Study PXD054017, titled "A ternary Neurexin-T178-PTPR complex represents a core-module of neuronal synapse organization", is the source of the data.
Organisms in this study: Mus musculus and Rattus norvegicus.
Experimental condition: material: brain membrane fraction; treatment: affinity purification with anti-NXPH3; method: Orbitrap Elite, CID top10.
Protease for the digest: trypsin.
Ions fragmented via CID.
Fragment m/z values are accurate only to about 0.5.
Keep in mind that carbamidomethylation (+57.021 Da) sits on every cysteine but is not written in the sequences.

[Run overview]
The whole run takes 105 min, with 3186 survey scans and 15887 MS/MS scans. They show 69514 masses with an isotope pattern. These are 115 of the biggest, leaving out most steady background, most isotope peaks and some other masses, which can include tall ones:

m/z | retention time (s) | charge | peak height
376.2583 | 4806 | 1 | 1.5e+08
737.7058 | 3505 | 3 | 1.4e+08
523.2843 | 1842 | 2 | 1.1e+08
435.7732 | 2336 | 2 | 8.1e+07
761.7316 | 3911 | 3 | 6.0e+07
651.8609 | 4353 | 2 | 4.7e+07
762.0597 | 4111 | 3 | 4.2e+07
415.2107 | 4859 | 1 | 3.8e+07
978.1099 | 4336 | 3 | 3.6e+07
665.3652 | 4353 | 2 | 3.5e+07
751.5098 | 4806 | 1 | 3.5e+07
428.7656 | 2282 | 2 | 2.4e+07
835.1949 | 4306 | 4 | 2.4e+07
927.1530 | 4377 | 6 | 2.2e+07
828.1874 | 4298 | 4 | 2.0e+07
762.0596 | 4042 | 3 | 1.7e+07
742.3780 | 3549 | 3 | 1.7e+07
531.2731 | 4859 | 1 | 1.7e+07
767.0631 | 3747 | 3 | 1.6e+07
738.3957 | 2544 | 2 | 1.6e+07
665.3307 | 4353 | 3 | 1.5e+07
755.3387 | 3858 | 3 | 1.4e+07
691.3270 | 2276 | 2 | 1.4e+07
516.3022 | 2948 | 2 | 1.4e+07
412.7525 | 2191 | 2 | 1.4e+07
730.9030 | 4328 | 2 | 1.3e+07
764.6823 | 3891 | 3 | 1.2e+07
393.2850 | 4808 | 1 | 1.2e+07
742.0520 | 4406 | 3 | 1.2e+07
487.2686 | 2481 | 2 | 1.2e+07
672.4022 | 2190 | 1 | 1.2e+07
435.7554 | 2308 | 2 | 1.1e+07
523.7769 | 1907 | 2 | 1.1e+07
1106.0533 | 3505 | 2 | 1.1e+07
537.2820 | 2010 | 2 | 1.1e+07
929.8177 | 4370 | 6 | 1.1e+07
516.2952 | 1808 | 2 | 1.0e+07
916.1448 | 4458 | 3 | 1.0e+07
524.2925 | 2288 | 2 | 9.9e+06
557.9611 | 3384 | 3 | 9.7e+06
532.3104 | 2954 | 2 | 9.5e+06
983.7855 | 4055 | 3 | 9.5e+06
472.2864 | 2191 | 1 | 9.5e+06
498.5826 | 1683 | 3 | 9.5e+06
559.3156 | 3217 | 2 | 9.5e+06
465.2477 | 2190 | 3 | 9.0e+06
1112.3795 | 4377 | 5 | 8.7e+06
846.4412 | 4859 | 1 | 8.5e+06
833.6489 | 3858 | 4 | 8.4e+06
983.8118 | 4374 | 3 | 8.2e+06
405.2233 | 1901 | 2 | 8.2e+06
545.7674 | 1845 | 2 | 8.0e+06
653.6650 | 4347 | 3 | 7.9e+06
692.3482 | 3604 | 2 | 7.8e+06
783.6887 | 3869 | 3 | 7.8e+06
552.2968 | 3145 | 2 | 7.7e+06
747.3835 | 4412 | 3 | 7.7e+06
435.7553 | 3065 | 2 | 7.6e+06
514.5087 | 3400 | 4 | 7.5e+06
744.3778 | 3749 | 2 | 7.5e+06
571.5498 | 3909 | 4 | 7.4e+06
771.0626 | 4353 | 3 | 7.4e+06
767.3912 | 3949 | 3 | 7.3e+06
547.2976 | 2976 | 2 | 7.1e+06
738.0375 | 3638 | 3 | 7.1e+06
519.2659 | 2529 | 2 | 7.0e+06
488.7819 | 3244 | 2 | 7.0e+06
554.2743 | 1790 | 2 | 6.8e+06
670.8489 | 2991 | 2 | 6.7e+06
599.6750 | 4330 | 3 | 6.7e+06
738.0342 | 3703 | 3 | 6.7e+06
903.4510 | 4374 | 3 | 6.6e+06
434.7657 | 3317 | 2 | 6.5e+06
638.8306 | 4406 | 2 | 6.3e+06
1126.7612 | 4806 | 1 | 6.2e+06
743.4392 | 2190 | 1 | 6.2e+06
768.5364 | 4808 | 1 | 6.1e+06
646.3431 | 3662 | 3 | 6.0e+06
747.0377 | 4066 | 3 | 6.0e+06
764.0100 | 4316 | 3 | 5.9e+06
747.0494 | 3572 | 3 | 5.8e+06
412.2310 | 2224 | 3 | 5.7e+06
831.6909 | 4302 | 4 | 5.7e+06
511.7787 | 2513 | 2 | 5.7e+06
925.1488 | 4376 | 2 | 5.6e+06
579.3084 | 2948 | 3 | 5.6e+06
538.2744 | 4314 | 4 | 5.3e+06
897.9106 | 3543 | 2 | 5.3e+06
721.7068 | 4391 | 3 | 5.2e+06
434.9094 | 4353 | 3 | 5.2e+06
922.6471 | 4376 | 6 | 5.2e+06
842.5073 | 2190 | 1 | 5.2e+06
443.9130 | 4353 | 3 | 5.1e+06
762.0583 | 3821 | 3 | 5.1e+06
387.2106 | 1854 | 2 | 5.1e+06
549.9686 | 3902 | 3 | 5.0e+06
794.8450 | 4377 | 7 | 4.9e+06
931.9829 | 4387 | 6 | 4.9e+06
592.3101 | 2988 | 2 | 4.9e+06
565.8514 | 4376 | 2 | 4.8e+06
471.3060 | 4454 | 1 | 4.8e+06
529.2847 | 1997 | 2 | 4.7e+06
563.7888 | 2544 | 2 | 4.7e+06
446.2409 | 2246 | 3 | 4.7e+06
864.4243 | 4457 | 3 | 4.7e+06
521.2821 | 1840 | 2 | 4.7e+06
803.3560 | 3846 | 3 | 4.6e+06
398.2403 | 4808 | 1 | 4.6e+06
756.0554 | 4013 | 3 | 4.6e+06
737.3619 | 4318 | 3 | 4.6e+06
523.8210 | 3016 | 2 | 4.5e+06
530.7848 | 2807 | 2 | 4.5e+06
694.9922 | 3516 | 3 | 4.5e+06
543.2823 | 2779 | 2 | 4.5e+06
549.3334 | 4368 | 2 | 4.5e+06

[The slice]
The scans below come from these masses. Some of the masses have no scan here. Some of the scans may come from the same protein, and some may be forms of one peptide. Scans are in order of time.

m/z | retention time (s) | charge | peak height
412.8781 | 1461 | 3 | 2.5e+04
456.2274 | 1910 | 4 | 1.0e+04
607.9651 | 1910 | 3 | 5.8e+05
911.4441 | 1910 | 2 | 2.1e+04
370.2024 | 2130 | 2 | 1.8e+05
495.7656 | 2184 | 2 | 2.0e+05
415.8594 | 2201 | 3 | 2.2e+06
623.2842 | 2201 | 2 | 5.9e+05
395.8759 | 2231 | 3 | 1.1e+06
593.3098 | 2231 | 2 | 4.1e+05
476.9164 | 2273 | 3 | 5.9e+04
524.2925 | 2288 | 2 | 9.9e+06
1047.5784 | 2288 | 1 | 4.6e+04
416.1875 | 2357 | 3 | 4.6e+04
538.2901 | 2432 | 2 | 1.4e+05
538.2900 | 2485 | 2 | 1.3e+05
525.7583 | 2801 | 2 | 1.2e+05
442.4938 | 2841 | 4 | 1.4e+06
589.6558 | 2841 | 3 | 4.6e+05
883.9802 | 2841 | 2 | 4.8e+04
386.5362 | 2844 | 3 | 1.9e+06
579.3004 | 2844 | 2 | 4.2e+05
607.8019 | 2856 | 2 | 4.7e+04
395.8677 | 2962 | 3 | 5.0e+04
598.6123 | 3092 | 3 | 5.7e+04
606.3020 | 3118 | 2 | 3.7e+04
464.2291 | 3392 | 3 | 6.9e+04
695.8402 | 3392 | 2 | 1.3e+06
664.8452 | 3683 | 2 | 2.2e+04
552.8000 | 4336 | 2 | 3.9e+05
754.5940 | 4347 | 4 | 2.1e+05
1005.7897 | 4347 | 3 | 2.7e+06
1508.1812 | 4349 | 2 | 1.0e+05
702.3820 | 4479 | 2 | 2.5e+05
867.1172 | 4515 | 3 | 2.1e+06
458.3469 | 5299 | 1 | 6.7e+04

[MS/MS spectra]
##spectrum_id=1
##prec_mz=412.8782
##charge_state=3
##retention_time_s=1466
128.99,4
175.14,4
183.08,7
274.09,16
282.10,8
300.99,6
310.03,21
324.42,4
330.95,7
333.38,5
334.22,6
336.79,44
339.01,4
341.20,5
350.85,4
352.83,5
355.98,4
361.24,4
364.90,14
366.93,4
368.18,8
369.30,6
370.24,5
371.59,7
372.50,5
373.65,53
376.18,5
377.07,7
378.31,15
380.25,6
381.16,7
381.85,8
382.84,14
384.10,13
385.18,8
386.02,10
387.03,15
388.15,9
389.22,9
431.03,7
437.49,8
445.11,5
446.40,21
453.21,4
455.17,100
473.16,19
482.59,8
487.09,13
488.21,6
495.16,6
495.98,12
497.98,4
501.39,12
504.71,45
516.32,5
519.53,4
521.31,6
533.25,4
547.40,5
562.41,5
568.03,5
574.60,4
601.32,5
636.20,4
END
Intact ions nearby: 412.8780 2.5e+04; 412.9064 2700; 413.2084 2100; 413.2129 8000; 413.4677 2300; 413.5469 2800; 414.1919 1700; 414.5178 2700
Top hit: EVVYKN(+0.98)NDVR
Probability correct: 70%
Not ruled out: EVVYKNN(+0.98)DVR (25%)
These differ only in where the modification sits.
Fragment assignments (best match): 175.14 [y1]; 274.09 [y2]; 336.79 [y8+++]; 368.18 [b6++]; 373.65 [y6++]; 389.22 [y3]; 446.40 [y7-H2O++]; 455.17 [y7++]; 473.16 [b4-H2O or b8-H2O++]; 482.59 [b8++]; 495.98 [y8-H2O++]; 504.71 [y8++]

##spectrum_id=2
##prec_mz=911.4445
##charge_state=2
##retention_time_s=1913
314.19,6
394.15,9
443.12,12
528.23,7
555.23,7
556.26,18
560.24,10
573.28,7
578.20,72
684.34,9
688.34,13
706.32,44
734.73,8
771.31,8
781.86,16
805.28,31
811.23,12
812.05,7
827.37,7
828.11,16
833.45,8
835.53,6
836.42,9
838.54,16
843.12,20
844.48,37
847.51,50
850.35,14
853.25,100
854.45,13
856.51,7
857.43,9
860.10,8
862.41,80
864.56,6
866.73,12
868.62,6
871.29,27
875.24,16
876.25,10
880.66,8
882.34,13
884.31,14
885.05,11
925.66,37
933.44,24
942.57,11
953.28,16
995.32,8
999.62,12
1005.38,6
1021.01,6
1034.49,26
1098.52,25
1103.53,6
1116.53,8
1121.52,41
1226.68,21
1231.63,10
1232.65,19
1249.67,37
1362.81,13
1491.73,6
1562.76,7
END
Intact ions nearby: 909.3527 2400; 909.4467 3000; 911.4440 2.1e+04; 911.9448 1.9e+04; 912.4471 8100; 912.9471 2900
Top hit: QMAEIQSTAGVKPSCSK
Probability correct: 99%
Fragment assignments: 314.19 [b3-NH3]; 394.15 [y3]; 443.12 [b4-NH3]; 555.23 [b5-H2O]; 556.26 [b5-NH3]; 560.24 [y5-H2O]; 573.28 [b5]; 578.20 [y5]; 684.34 [b6-NH3]; 688.34 [y6-H2O]; 706.32 [y6]; 771.31 [b7-NH3]; 781.86 [y15++]; 805.28 [y7]; 838.54 [b16++ or y16-H2O++]; 847.51 [y16++]; 862.41 [y8]; 871.29 [b8-H2O]; 933.44 [y9]; 1034.49 [y10]; 1098.52 [b11-H2O]; 1103.53 [y11-H2O]; 1116.53 [b11]; 1121.52 [y11]; 1226.68 [b12-H2O]; 1231.63 [y12-H2O]; 1232.65 [y12-NH3]; 1249.67 [y12]; 1362.81 [y13]; 1491.73 [y14]; 1562.76 [y15]

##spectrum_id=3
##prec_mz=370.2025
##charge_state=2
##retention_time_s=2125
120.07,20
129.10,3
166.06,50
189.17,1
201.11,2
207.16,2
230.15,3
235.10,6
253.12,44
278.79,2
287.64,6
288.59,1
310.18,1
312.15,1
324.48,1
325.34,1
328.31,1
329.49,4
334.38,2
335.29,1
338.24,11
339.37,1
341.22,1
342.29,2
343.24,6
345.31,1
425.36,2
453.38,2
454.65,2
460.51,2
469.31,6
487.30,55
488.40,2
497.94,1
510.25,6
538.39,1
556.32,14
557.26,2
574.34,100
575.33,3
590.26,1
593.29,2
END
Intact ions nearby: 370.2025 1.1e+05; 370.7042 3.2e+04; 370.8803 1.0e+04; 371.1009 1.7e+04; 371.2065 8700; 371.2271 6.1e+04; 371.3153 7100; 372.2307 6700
Top hit: KTGSISF
Probability correct: 95%
Fragment assignments: 120.07 [immonium F]; 166.06 [y1]; 230.15 [b2]; 235.10 [y2-H2O]; 253.12 [y2]; 287.64 [b6++]; 469.31 [b5-H2O]; 487.30 [b5]; 488.40 [b5 13C]; 510.25 [y5]; 556.32 [b6-H2O]; 574.34 [b6]; 575.33 [b6 13C]

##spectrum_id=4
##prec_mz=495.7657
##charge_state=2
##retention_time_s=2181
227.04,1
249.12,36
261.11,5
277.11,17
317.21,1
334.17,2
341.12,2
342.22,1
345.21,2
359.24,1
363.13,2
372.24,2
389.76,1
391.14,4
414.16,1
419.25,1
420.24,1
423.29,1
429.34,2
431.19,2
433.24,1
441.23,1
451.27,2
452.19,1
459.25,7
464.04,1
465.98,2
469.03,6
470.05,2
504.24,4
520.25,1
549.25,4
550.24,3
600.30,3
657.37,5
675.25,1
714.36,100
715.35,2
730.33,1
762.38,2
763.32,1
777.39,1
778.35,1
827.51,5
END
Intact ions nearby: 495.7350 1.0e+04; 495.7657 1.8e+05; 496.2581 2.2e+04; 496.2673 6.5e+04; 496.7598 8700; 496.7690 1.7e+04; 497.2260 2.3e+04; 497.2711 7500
Top hit: YLGGLPENK
Probability correct: 99%
Fragment assignments: 249.12 [a2]; 261.11 [y2]; 277.11 [b2]; 334.17 [b3]; 363.13 [a4]; 391.14 [b4]; 504.24 [b5]; 600.30 [y5]; 657.37 [y6]; 714.36 [y7]; 715.35 [y7 13C]; 827.51 [y8]

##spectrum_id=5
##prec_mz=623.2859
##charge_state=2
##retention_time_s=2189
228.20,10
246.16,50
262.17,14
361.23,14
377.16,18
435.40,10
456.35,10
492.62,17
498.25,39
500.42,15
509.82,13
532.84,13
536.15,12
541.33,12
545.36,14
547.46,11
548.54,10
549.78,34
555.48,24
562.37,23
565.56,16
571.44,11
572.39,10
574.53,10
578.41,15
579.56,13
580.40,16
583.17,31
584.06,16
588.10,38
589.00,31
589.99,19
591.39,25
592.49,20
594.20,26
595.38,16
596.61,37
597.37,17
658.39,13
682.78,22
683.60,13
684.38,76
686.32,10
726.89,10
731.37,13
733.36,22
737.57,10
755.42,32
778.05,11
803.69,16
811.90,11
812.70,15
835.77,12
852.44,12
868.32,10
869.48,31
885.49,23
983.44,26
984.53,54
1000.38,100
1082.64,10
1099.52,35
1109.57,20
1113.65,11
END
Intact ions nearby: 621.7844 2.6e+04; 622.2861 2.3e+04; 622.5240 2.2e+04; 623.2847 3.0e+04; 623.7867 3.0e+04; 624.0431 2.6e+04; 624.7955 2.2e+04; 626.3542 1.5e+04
Top hit: FNDNAWHDVK
Probability correct: 99%
Fragment assignments: 228.20 [y2-H2O]; 246.16 [y2]; 262.17 [b2]; 361.23 [y3]; 377.16 [b3]; 435.40 [y7++]; 498.25 [y4]; 549.78 [y9++]; 562.37 [b5]; 684.38 [y5]; 731.37 [b6-NH3]; 755.42 [y6]; 852.44 [y7-NH3]; 868.32 [b7-NH3]; 869.48 [y7]; 885.49 [b7]; 983.44 [b8-NH3]; 984.53 [y8]; 1000.38 [b8]; 1099.52 [b9]

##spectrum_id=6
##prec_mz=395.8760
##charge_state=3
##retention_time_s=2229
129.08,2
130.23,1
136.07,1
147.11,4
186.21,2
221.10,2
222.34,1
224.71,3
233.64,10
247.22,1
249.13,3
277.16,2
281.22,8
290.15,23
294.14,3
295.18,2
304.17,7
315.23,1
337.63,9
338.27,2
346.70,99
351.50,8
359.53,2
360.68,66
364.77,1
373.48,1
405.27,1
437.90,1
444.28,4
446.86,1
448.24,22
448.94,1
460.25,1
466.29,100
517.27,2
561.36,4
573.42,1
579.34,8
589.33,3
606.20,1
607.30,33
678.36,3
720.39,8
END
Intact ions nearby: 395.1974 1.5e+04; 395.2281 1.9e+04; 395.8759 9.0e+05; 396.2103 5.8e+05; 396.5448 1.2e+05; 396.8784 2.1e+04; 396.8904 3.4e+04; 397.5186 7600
Top hit: GKEEYIATFK
Probability correct: 99%
Fragment assignments: 129.08 [y1-H2O]; 147.11 [y1]; 233.64 [y4++]; 281.22 [y5-H2O++]; 290.15 [y5++]; 294.14 [y2]; 304.17 [b5++]; 360.68 [b6++]; 444.28 [b4]; 448.24 [y4-H2O]; 466.29 [y4]; 561.36 [y5-H2O]; 579.34 [y5]; 589.33 [b5-H2O]; 607.30 [b5]; 720.39 [b6]

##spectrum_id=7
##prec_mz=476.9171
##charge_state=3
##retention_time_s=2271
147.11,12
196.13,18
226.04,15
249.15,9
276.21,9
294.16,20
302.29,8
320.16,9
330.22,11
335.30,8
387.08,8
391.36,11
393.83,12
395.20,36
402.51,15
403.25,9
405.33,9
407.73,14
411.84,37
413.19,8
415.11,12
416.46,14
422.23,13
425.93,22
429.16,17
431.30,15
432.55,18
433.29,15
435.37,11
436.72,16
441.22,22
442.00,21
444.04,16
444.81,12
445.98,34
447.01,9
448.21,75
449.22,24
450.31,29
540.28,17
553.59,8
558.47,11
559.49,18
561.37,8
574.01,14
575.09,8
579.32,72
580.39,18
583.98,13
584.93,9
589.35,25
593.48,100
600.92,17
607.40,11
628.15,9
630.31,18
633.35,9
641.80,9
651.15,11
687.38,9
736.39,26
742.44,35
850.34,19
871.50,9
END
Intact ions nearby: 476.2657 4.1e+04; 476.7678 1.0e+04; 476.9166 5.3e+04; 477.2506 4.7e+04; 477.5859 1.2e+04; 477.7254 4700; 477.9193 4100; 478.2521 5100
Relative to scan 6, this peptide measures about 243.12 Da heavier. The peaks in common include scan 6's y1, y2 and y5. Shifted by that mass, divided by the ion's charge: scan 6's b4 to 687.38 (b6 here), b5 to 850.34 (b7 here), b5++ to 425.93 (b7++ here).
Top hit: (+27.99)-SKGKEEYIATFK
Probability correct: 65%
Not ruled out: SK(+27.99)GKEEYIATFK (15%); S(+27.99)KGKEEYIATFK (5%)
These differ only in where the modification sits.
Fragment assignments (best match): 147.11 [y1]; 294.16 [y2]; 335.30 [b6-H2O++]; 395.20 [y3]; 425.93 [b7++]; 429.16 [b4]; 436.72 [y7++]; 448.21 [y4-H2O]; 540.28 [b5-H2O]; 579.32 [y5]; 580.39 [y5 13C]; 593.48 [y10++]; 641.80 [b11++]; 687.38 [b6]; 742.44 [y6]; 850.34 [b7]; 871.50 [y7]

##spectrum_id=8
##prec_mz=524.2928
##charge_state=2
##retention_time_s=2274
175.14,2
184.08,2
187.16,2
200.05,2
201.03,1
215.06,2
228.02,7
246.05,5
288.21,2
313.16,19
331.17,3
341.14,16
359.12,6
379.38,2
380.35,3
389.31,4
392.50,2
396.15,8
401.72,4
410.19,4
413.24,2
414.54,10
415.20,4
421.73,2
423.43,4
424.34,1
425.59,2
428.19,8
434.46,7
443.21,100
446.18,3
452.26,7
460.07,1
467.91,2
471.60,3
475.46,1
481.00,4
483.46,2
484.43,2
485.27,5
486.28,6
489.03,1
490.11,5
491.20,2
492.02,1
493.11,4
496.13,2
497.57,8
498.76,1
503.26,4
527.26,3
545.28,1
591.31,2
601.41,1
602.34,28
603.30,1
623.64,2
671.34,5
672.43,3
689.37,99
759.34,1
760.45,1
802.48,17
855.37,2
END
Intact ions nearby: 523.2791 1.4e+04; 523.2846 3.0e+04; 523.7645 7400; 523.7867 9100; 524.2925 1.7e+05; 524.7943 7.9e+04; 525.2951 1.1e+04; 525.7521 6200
Top hit: SGTISVNTLR
Probability correct: 99%
Fragment assignments: 175.14 [y1]; 228.02 [b3-H2O]; 246.05 [b3]; 288.21 [y2]; 331.17 [a4]; 341.14 [b4-H2O]; 359.12 [b4]; 389.31 [y3]; 401.72 [y7++]; 428.19 [b5-H2O]; 443.21 [y8-H2O++]; 446.18 [b5]; 452.26 [y8++]; 485.27 [y4-H2O]; 486.28 [y4-NH3]; 503.26 [y4]; 527.26 [b6-H2O]; 602.34 [y5]; 603.30 [y5 13C]; 671.34 [y6-H2O]; 689.37 [y6]; 802.48 [y7]; 855.37 [b9-H2O]

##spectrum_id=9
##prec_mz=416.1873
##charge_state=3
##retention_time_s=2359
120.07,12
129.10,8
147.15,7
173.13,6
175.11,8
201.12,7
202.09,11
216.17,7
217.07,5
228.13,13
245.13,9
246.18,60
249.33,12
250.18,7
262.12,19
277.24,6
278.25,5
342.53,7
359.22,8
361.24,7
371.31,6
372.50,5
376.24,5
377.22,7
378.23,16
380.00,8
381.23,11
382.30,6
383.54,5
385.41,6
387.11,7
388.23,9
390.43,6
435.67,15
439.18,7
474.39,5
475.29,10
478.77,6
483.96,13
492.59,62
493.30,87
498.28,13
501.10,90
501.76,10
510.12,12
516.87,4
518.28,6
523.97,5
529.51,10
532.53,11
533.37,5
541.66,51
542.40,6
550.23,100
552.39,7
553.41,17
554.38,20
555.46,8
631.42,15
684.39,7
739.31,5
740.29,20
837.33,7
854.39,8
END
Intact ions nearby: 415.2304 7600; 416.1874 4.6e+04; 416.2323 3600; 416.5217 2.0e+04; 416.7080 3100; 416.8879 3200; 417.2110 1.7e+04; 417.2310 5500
Relative to scan 5, this peptide measures about 0.98 Da heavier. Recurring here: scan 5's b2, b3, y2, y3, y4, y5, y7++ and y9++.
Top hit: FNDN(+0.98)AWHDVK
Probability correct: 99%
Fragment assignments: 120.07 [immonium F]; 129.10 [y1-H2O]; 147.15 [y1]; 228.13 [y2-H2O]; 245.13 [b2-NH3]; 246.18 [y2]; 262.12 [b2]; 359.22 [b3-H2O]; 361.24 [y3]; 377.22 [b3]; 378.23 [y6++]; 435.67 [y7++]; 493.30 [y8++]; 498.28 [y4]; 501.10 [b8++]; 550.23 [y9++]; 684.39 [y5]

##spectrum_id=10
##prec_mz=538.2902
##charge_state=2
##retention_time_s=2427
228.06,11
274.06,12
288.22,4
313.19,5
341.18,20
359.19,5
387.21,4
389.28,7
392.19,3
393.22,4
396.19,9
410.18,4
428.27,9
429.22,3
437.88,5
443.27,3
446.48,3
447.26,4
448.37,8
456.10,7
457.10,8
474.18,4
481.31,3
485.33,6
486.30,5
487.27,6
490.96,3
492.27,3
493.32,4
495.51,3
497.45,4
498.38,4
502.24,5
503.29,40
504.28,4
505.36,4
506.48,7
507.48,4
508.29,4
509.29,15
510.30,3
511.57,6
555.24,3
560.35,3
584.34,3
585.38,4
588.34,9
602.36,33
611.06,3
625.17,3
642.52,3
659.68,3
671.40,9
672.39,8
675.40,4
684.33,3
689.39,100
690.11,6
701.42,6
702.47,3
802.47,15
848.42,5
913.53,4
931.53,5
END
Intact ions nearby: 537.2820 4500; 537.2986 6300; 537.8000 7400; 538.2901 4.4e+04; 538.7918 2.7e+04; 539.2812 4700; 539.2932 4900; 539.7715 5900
Relative to scan 8, the neutral mass is about 27.99 Da heavier. Recurring here: that scan's y2, y3, y4, y5, y6 and y7. Shifted by that mass: scan 8's b3 to 274.06, b4 to 387.21, b5 to 474.18.
Top hit: (+27.99)-SGTISVNTLR
Probability correct: 55%
Not ruled out: SGT(+27.99)ISVNTLR (30%); S(+27.99)GTISVNTLR (5%)
These differ only in where the modification sits.
Fragment assignments (best match): 274.06 [b3]; 288.22 [y2]; 359.19 [a4]; 387.21 [b4]; 389.28 [y3]; 474.18 [b5]; 485.33 [y4-H2O]; 503.29 [y4]; 504.28 [y4 13C]; 555.24 [b6-H2O]; 584.34 [y5-H2O]; 585.38 [y5-NH3]; 602.36 [y5]; 671.40 [y6-H2O]; 689.39 [y6]; 802.47 [y7]

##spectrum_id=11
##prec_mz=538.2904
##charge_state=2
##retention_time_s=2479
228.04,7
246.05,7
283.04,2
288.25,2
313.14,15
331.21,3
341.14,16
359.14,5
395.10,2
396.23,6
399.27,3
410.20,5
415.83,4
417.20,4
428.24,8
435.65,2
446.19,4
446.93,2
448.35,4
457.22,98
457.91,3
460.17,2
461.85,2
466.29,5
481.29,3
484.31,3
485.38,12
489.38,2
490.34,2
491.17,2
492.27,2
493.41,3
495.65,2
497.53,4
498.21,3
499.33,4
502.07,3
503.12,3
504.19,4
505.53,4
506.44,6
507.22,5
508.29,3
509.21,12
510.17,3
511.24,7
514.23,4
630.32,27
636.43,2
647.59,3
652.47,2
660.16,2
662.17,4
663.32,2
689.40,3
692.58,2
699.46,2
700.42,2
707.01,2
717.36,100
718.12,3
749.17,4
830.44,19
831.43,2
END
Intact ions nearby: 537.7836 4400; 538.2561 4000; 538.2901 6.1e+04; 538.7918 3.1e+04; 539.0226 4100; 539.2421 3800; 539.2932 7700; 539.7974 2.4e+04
Compared with scan 8, the neutral mass is about 28.00 Da heavier. Recurring here: that scan's b3, b4, b5 and y2. Shifted by that mass: scan 8's y3 to 417.20, y5 to 630.32, y6 to 717.36, y7 to 830.44.
Top hit: SGTISVNT(+27.99)LR
Probability correct: 90%
Fragment assignments: 228.04 [b3-H2O]; 246.05 [b3]; 288.25 [y2]; 331.21 [a4]; 341.14 [b4-H2O]; 359.14 [b4]; 417.20 [y3]; 428.24 [b5-H2O]; 446.19 [b5]; 457.22 [y8-H2O++]; 514.23 [y4-NH3]; 630.32 [y5]; 717.36 [y6]; 830.44 [y7]; 831.43 [y7 13C]

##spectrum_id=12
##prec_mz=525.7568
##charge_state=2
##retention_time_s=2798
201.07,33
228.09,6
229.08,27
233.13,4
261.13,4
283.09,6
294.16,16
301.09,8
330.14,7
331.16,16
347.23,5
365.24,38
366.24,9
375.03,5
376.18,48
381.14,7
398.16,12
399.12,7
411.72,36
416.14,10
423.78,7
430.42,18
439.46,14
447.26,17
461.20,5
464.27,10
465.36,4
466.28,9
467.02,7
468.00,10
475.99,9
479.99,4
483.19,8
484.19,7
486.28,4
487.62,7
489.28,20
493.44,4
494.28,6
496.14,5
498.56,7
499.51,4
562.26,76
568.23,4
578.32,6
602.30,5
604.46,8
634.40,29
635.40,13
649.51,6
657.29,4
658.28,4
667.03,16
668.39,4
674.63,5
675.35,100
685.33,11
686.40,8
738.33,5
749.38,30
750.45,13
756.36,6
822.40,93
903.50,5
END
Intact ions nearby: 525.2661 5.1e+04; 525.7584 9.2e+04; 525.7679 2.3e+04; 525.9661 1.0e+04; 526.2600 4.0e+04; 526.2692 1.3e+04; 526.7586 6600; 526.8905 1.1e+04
Top hit: DLFIDGQS(+27.99)K
Probability correct: 85%
Fragment assignments: 201.07 [a2]; 229.08 [b2]; 376.18 [b3]; 411.72 [y7++]; 447.26 [y4]; 489.28 [b4]; 562.26 [y5]; 657.29 [y6-H2O]; 658.28 [y6-NH3]; 675.35 [y6]; 822.40 [y7]

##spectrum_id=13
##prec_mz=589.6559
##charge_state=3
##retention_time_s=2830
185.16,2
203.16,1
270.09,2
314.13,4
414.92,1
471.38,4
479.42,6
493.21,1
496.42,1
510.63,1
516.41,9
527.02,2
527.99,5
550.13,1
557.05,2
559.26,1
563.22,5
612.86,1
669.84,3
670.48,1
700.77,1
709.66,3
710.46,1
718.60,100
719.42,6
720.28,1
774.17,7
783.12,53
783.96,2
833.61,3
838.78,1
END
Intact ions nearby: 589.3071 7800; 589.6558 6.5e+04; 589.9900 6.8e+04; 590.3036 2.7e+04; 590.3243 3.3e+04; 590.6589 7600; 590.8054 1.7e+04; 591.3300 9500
Top hit: TTEPNGLILFSHGKPR
Probability correct: 99%
Fragment assignments: 314.13 [b3-H2O]; 471.38 [y8++]; 479.42 [y13+++]; 516.41 [y14-H2O+++]; 527.99 [y9++]; 669.84 [y12++]; 709.66 [y13-H2O++]; 718.60 [y13++]; 774.17 [y14-H2O++]; 783.12 [y14++]; 833.61 [y15++]

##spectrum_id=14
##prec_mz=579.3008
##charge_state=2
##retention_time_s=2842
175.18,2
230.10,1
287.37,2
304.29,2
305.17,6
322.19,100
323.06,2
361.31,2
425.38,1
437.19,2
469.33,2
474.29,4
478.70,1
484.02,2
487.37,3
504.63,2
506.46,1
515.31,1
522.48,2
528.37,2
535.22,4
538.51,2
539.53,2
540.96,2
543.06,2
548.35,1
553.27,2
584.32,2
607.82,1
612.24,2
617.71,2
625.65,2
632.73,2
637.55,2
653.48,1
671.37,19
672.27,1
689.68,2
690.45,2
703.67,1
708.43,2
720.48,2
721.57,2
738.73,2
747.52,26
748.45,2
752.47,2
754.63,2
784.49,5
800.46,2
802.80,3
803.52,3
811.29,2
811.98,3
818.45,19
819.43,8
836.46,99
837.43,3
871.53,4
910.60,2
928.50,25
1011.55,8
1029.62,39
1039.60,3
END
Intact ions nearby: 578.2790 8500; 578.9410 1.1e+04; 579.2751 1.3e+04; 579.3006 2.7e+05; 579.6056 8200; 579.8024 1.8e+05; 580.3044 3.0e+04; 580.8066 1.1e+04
Relative to scan 3, the neutral mass is about 418.20 Da heavier. Shared peaks include scan 3's b5. Shifted by that mass: that scan's y2 to 671.37 (y5 here), y5 to 928.50 (y8 here).
Top hit: KTGSISFDFR
Probability correct: 99%
Fragment assignments: 175.18 [y1]; 305.17 [y2-NH3]; 322.19 [y2]; 469.33 [b5-H2O]; 487.37 [b5]; 671.37 [y5]; 672.27 [y5 13C]; 721.57 [b7]; 784.49 [y6]; 818.45 [b8-H2O]; 836.46 [b8]; 837.43 [b8 13C]; 871.53 [y7]; 928.50 [y8]; 1011.55 [y9-H2O]; 1029.62 [y9]

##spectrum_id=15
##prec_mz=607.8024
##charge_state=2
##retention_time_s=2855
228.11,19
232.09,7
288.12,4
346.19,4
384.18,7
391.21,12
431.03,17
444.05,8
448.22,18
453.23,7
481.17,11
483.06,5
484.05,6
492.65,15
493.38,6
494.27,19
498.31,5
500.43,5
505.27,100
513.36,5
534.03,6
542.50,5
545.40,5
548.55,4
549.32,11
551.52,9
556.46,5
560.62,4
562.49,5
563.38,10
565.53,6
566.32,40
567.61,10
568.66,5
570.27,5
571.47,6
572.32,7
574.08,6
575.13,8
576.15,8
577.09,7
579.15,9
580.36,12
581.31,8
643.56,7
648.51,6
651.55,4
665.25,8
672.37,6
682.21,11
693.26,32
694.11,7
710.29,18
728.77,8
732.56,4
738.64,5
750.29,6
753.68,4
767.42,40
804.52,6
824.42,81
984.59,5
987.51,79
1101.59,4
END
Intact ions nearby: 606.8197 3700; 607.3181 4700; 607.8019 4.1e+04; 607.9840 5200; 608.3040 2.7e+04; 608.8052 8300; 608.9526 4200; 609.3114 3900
Top hit: LNYGYVGCIR
Probability correct: 99%
Fragment assignments: 228.11 [b2]; 288.12 [y2]; 391.21 [b3]; 448.22 [y3 or b4]; 494.27 [y8++]; 505.27 [y4]; 551.52 [y9++]; 693.26 [b6-NH3]; 694.11 [b6-NH3 13C]; 710.29 [b6]; 767.42 [y6]; 824.42 [y7]; 987.51 [y8]; 1101.59 [y9]

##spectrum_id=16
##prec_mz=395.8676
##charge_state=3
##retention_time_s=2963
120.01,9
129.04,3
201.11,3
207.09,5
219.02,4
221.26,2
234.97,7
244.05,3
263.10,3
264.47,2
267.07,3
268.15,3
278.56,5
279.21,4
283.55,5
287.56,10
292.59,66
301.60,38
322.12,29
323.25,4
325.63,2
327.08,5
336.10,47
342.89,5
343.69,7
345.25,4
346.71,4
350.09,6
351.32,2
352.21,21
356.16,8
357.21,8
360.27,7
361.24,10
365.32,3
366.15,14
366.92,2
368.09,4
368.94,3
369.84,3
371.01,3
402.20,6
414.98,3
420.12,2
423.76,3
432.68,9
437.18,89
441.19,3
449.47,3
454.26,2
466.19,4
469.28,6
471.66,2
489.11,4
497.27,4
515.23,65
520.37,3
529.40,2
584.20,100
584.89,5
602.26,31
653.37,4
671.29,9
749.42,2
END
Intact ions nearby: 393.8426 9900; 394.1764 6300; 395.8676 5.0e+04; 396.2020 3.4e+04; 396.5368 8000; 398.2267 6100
Against scan 14, this peptide measures about 27.99 Da heavier. Shared peaks include scan 14's y2 and y5. Moved by the same mass: that scan's b5 to 515.23, b7 to 749.42.
Top hit: KTGS(+27.99)ISFDFR
Probability correct: 55%
Not ruled out: KT(+27.99)GSISFDFR (25%)
These differ only in where the modification sits.
Fragment assignments (best match): 120.01 [immonium F]; 292.59 [y4++ or b6-H2O++]; 301.60 [b6++]; 322.12 [y2]; 336.10 [y5++]; 366.15 [b7-H2O++]; 402.20 [b4]; 420.12 [y3-NH3]; 432.68 [b8++]; 437.18 [y3]; 515.23 [b5]; 584.20 [y4]; 602.26 [b6]; 671.29 [y5]; 749.42 [b7]

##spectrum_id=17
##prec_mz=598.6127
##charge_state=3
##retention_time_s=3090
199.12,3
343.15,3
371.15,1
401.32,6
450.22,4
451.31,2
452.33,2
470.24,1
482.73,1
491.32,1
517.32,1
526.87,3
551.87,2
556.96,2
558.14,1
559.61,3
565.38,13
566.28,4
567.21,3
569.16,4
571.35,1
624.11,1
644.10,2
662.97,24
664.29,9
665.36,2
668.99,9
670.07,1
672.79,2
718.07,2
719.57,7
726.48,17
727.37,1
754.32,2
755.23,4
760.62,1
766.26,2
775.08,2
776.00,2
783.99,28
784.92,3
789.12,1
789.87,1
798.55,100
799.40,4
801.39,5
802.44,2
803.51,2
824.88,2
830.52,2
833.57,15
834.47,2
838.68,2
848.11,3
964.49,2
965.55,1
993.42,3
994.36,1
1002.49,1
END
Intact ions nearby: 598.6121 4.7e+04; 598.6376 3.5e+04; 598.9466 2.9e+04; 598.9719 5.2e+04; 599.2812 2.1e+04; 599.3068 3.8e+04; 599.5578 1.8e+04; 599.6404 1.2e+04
Top hit: KVN(+0.98)DGEWYHVDFQR
Probability correct: 98%
Fragment assignments: 343.15 [b3]; 401.32 [y6++]; 450.22 [y3]; 451.31 [y3 13C]; 565.38 [y4]; 566.28 [y4 13C]; 664.29 [y5]; 665.36 [y5 13C]; 668.99 [y10++]; 726.48 [y11++]; 783.99 [y12++]; 801.39 [y6]; 802.44 [y6 13C]; 833.57 [y13++]; 964.49 [y7]; 965.55 [y7 13C]; 993.42 [b8]; 994.36 [b8 13C]

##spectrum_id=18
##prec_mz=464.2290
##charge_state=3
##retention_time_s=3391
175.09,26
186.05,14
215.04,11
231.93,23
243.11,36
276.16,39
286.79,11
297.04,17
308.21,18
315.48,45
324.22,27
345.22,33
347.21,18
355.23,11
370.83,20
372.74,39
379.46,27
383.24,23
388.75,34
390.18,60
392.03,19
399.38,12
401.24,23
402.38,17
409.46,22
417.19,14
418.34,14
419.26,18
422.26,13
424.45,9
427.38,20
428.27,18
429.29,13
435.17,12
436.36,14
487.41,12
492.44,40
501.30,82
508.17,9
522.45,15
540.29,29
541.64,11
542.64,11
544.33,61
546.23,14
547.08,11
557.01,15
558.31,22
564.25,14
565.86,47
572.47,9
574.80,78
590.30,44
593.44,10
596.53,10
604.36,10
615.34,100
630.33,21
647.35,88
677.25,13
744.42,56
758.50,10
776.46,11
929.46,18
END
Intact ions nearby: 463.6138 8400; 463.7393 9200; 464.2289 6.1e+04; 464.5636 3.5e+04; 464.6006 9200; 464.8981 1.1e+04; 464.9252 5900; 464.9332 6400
Top hit: LEFPGAEGQWTR
Probability correct: 99%
Fragment assignments: 175.09 [y1]; 215.04 [a2]; 243.11 [b2]; 276.16 [y2]; 308.21 [b6++]; 324.22 [y5++]; 372.74 [b7++]; 388.75 [y6++]; 390.18 [b3]; 401.24 [b8++]; 424.45 [y7++]; 501.30 [y9++]; 544.33 [b5]; 558.31 [b10++]; 574.80 [y10++]; 590.30 [y4]; 615.34 [b6]; 630.33 [y5-NH3 or y11-H2O++]; 647.35 [y5]; 744.42 [b7]; 776.46 [y6]; 929.46 [b9]

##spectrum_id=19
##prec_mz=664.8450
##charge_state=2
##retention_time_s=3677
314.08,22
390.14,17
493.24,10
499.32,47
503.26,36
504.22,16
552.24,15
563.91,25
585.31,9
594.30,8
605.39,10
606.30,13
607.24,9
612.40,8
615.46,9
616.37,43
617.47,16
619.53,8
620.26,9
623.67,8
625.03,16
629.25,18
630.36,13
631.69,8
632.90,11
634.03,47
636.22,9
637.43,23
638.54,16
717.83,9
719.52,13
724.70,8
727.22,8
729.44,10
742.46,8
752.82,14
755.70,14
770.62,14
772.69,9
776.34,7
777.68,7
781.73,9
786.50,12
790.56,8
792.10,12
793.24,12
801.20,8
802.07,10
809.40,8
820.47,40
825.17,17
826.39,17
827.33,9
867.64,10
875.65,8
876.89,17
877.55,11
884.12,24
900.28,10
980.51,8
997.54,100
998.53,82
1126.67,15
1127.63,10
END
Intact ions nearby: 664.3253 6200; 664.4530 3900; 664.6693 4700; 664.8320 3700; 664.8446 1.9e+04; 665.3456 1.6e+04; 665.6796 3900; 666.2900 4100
Top hit: TTEPNGLILFSH
Probability correct: 99%
Fragment assignments: 314.08 [b3-H2O]; 390.14 [y3]; 499.32 [y9++]; 503.26 [y4]; 504.22 [y4 13C]; 563.91 [y10++]; 616.37 [y5]; 617.47 [y5 13C]; 729.44 [y6]; 786.50 [y7]; 809.40 [b8-NH3]; 980.51 [y9-NH3]; 997.54 [y9]; 1126.67 [y10]; 1127.63 [y10 13C]

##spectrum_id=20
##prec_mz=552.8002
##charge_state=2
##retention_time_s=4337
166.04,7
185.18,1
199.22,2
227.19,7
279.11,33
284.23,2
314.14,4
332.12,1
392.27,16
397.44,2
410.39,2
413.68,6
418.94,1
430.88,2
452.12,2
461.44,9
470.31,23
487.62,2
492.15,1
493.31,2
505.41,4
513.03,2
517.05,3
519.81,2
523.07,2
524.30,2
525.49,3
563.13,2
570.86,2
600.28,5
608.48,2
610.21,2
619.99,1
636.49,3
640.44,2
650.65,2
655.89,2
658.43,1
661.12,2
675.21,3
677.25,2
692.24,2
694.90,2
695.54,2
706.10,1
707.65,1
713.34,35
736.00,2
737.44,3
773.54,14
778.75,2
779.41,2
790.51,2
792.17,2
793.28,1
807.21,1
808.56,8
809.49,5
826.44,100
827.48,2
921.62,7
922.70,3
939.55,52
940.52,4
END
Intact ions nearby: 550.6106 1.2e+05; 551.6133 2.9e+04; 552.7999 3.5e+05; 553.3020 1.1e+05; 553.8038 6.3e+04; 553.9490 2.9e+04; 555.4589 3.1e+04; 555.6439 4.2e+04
Top hit: TTEPNGLLLF
Probability correct: 50%
Not ruled out: TTEPNGLILF (50%)
Leucine and isoleucine cannot be told apart here.
Fragment assignments (best match): 166.04 [y1]; 279.11 [y2]; 314.14 [b3-H2O]; 392.27 [y3]; 505.41 [y4]; 600.28 [b6]; 713.34 [b7]; 773.54 [y7]; 808.56 [b8-H2O]; 826.44 [b8]; 827.48 [b8 13C]; 921.62 [b9-H2O]; 922.70 [b9-H2O 13C]; 939.55 [b9]; 940.52 [b9 13C]

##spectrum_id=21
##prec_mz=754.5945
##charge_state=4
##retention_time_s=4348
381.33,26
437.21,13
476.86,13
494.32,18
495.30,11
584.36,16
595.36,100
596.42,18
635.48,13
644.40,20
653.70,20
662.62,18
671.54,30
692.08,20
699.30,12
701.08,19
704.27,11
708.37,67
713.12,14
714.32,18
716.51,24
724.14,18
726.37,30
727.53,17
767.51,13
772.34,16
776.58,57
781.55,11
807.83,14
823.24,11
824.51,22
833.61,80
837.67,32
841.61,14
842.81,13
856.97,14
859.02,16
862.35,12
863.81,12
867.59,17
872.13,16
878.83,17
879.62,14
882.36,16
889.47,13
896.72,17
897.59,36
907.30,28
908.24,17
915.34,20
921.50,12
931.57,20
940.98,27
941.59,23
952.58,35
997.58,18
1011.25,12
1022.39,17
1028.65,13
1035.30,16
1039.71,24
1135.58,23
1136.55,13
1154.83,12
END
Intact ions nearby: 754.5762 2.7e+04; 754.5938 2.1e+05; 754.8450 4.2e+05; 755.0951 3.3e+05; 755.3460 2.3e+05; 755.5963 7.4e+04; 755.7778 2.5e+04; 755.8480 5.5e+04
Top hit: GSEYFCYDLSQNPIQSSSDEITLSFK
Probability correct: 99%
Fragment assignments: 381.33 [y3]; 437.21 [b4]; 494.32 [y4]; 584.36 [b5]; 595.36 [y5]; 596.42 [y5 13C]; 708.37 [y6]; 726.37 [b6-H2O]; 727.53 [b6-H2O 13C]; 776.58 [y14++]; 781.55 [b13++]; 833.61 [y15++]; 837.67 [y7]; 897.59 [y16++]; 907.30 [b7]; 908.24 [b7 13C]; 940.98 [y17++]; 952.58 [y8]; 997.58 [y18++]; 1022.39 [b8]; 1039.71 [y9]; 1135.58 [b9]; 1154.83 [b20++]

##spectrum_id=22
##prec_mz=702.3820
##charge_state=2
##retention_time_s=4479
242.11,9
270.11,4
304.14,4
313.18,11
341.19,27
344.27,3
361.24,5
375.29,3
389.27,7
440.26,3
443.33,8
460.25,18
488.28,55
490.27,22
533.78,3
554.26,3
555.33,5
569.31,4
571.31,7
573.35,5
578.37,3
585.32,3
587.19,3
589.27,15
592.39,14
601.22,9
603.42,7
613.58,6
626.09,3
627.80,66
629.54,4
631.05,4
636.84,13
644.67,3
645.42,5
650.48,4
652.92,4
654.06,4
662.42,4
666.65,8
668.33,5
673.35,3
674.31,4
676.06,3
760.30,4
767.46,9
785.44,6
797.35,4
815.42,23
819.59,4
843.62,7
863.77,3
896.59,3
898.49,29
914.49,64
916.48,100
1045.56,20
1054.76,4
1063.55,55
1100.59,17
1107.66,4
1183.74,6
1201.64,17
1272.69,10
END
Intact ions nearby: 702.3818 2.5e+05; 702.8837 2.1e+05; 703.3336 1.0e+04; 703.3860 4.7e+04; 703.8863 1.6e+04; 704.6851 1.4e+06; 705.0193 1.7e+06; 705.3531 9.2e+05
Top hit: AGLVFPTEVWTAL
Probability correct: 99%
Fragment assignments: 242.11 [b3]; 304.14 [y3]; 313.18 [a4]; 341.19 [b4]; 460.25 [a5]; 488.28 [b5]; 490.27 [y4]; 571.31 [y5-H2O]; 585.32 [b6]; 589.27 [y5]; 668.33 [b7-H2O]; 797.35 [b8-H2O]; 815.42 [b8]; 896.59 [b9-H2O]; 898.49 [y8-H2O]; 914.49 [b9]; 916.48 [y8]; 1045.56 [y9-H2O]; 1063.55 [y9]; 1100.59 [b10]; 1183.74 [b11-H2O]; 1201.64 [b11]; 1272.69 [b12]

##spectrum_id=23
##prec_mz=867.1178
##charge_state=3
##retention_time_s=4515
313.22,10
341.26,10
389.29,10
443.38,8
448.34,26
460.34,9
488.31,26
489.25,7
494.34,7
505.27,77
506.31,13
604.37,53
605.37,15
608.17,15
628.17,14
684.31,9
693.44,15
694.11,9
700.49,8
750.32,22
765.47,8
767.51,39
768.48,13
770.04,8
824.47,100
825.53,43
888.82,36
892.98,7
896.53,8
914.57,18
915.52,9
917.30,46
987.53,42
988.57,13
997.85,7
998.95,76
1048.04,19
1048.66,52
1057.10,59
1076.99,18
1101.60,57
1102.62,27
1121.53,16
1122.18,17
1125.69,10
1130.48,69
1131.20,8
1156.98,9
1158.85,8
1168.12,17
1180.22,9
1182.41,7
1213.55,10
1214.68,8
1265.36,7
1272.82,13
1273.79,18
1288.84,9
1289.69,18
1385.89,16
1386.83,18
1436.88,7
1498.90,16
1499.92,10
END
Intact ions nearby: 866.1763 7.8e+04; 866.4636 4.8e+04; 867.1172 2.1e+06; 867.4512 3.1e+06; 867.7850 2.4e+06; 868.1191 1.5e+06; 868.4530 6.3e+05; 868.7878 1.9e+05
Compared with scan 22, this peptide measures about 1195.58 Da heavier. The peaks in common include that scan's b4, b5, b9 and b12.
Top hit: AGLVFPTEVWTALLNYGYVGCIR
Probability correct: 99%
Fragment assignments: 341.26 [b4]; 448.34 [y3]; 460.34 [a5]; 488.31 [b5]; 489.25 [b5 13C]; 494.34 [y8++]; 505.27 [y4]; 506.31 [y4 13C]; 604.37 [y5]; 605.37 [y5 13C]; 693.44 [b13++]; 767.51 [y6]; 768.48 [y6 13C]; 824.47 [y7]; 825.53 [y7 13C]; 888.82 [b16++]; 892.98 [y15++]; 896.53 [b9-H2O]; 914.57 [b9]; 915.52 [b9 13C]; 917.30 [b17++]; 987.53 [y8]; 988.57 [y8 13C]; 998.95 [b18++]; 1076.99 [b20++]; 1101.60 [y9]; 1102.62 [y9 13C]; 1130.48 [y19++]; 1156.98 [b21++]; 1213.55 [b22++]; 1214.68 [y10]; 1272.82 [b12]; 1385.89 [b13]; 1498.90 [b14]

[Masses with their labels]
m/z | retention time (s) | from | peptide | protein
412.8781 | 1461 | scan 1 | EVVYKN(+0.98)NDVR (site uncertain) | Nrxn1
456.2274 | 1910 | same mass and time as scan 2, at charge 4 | QMAEIQSTAGVKPSCSK | Nrxn1
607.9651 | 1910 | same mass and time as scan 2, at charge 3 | QMAEIQSTAGVKPSCSK | Nrxn1
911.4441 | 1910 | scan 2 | QMAEIQSTAGVKPSCSK | Nrxn1
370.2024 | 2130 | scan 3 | KTGSISF | Nrxn1
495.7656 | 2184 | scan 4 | YLGGLPENK | Nrxn1
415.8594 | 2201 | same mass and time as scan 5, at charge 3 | FNDNAWHDVK | Nrxn1 (or a close relative)
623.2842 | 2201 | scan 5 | FNDNAWHDVK | Nrxn1 (or a close relative)
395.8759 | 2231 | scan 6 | GKEEYIATFK | Nrxn1
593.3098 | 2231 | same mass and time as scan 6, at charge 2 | GKEEYIATFK | Nrxn1
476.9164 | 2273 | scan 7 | (+27.99)-SKGKEEYIATFK (site uncertain) | Nrxn1
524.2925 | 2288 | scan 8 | SGTISVNTLR | Nrxn1
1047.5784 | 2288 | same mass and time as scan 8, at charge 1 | SGTISVNTLR | Nrxn1
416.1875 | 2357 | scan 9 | FNDN(+0.98)AWHDVK | Nrxn1 (or a close relative)
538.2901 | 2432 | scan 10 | (+27.99)-SGTISVNTLR (site uncertain) | Nrxn1
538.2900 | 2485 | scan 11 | SGTISVNT(+27.99)LR | Nrxn1
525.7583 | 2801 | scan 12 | DLFIDGQS(+27.99)K | Nrxn1
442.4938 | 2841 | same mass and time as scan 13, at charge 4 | TTEPNGLILFSHGKPR | Nrxn1
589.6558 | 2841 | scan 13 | TTEPNGLILFSHGKPR | Nrxn1
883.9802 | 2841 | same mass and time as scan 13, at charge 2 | TTEPNGLILFSHGKPR | Nrxn1
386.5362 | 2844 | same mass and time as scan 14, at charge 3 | KTGSISFDFR | Nrxn1
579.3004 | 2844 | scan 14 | KTGSISFDFR | Nrxn1
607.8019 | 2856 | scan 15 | LNYGYVGCIR | Nrxn1 (or a close relative)
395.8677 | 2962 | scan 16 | KTGS(+27.99)ISFDFR (uncertain) | Nrxn1, if the peptide is right
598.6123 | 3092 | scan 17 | KVN(+0.98)DGEWYHVDFQR | Nrxn1
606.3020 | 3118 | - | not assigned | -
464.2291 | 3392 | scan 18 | LEFPGAEGQWTR | Nrxn1
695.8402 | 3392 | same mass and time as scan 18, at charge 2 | LEFPGAEGQWTR | Nrxn1
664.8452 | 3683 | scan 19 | TTEPNGLILFSH | Nrxn1
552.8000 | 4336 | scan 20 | TTEPNGLLLF (I or L uncertain) | Nrxn1 (or a close relative)
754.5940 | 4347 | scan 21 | GSEYFCYDLSQNPIQSSSDEITLSFK | Nrxn1
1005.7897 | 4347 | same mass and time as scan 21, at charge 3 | GSEYFCYDLSQNPIQSSSDEITLSFK | Nrxn1
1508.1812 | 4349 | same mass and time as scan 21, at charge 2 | GSEYFCYDLSQNPIQSSSDEITLSFK | Nrxn1
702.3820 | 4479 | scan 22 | AGLVFPTEVWTAL | Nrxn1
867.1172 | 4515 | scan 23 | AGLVFPTEVWTALLNYGYVGCIR | Nrxn1
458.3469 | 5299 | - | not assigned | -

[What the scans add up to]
- Scans 1, 2, 3, 4, 5, 6, 7, 8, 9, 10, 11, 12, 13, 14, 15, 17, 18, 19, 20, 21, 22 and 23: 19 peptides of Neurexin-1 (Nrxn1, Q9CS84). These scans cover residues 31-42, 276-313, 362-371, 447-456, 507-532, 576-589, 593-602, 621-661 and 665-681 of its 1514 residues. 3 of the peptides could also come from a close relative. Scan 16 may belong here too.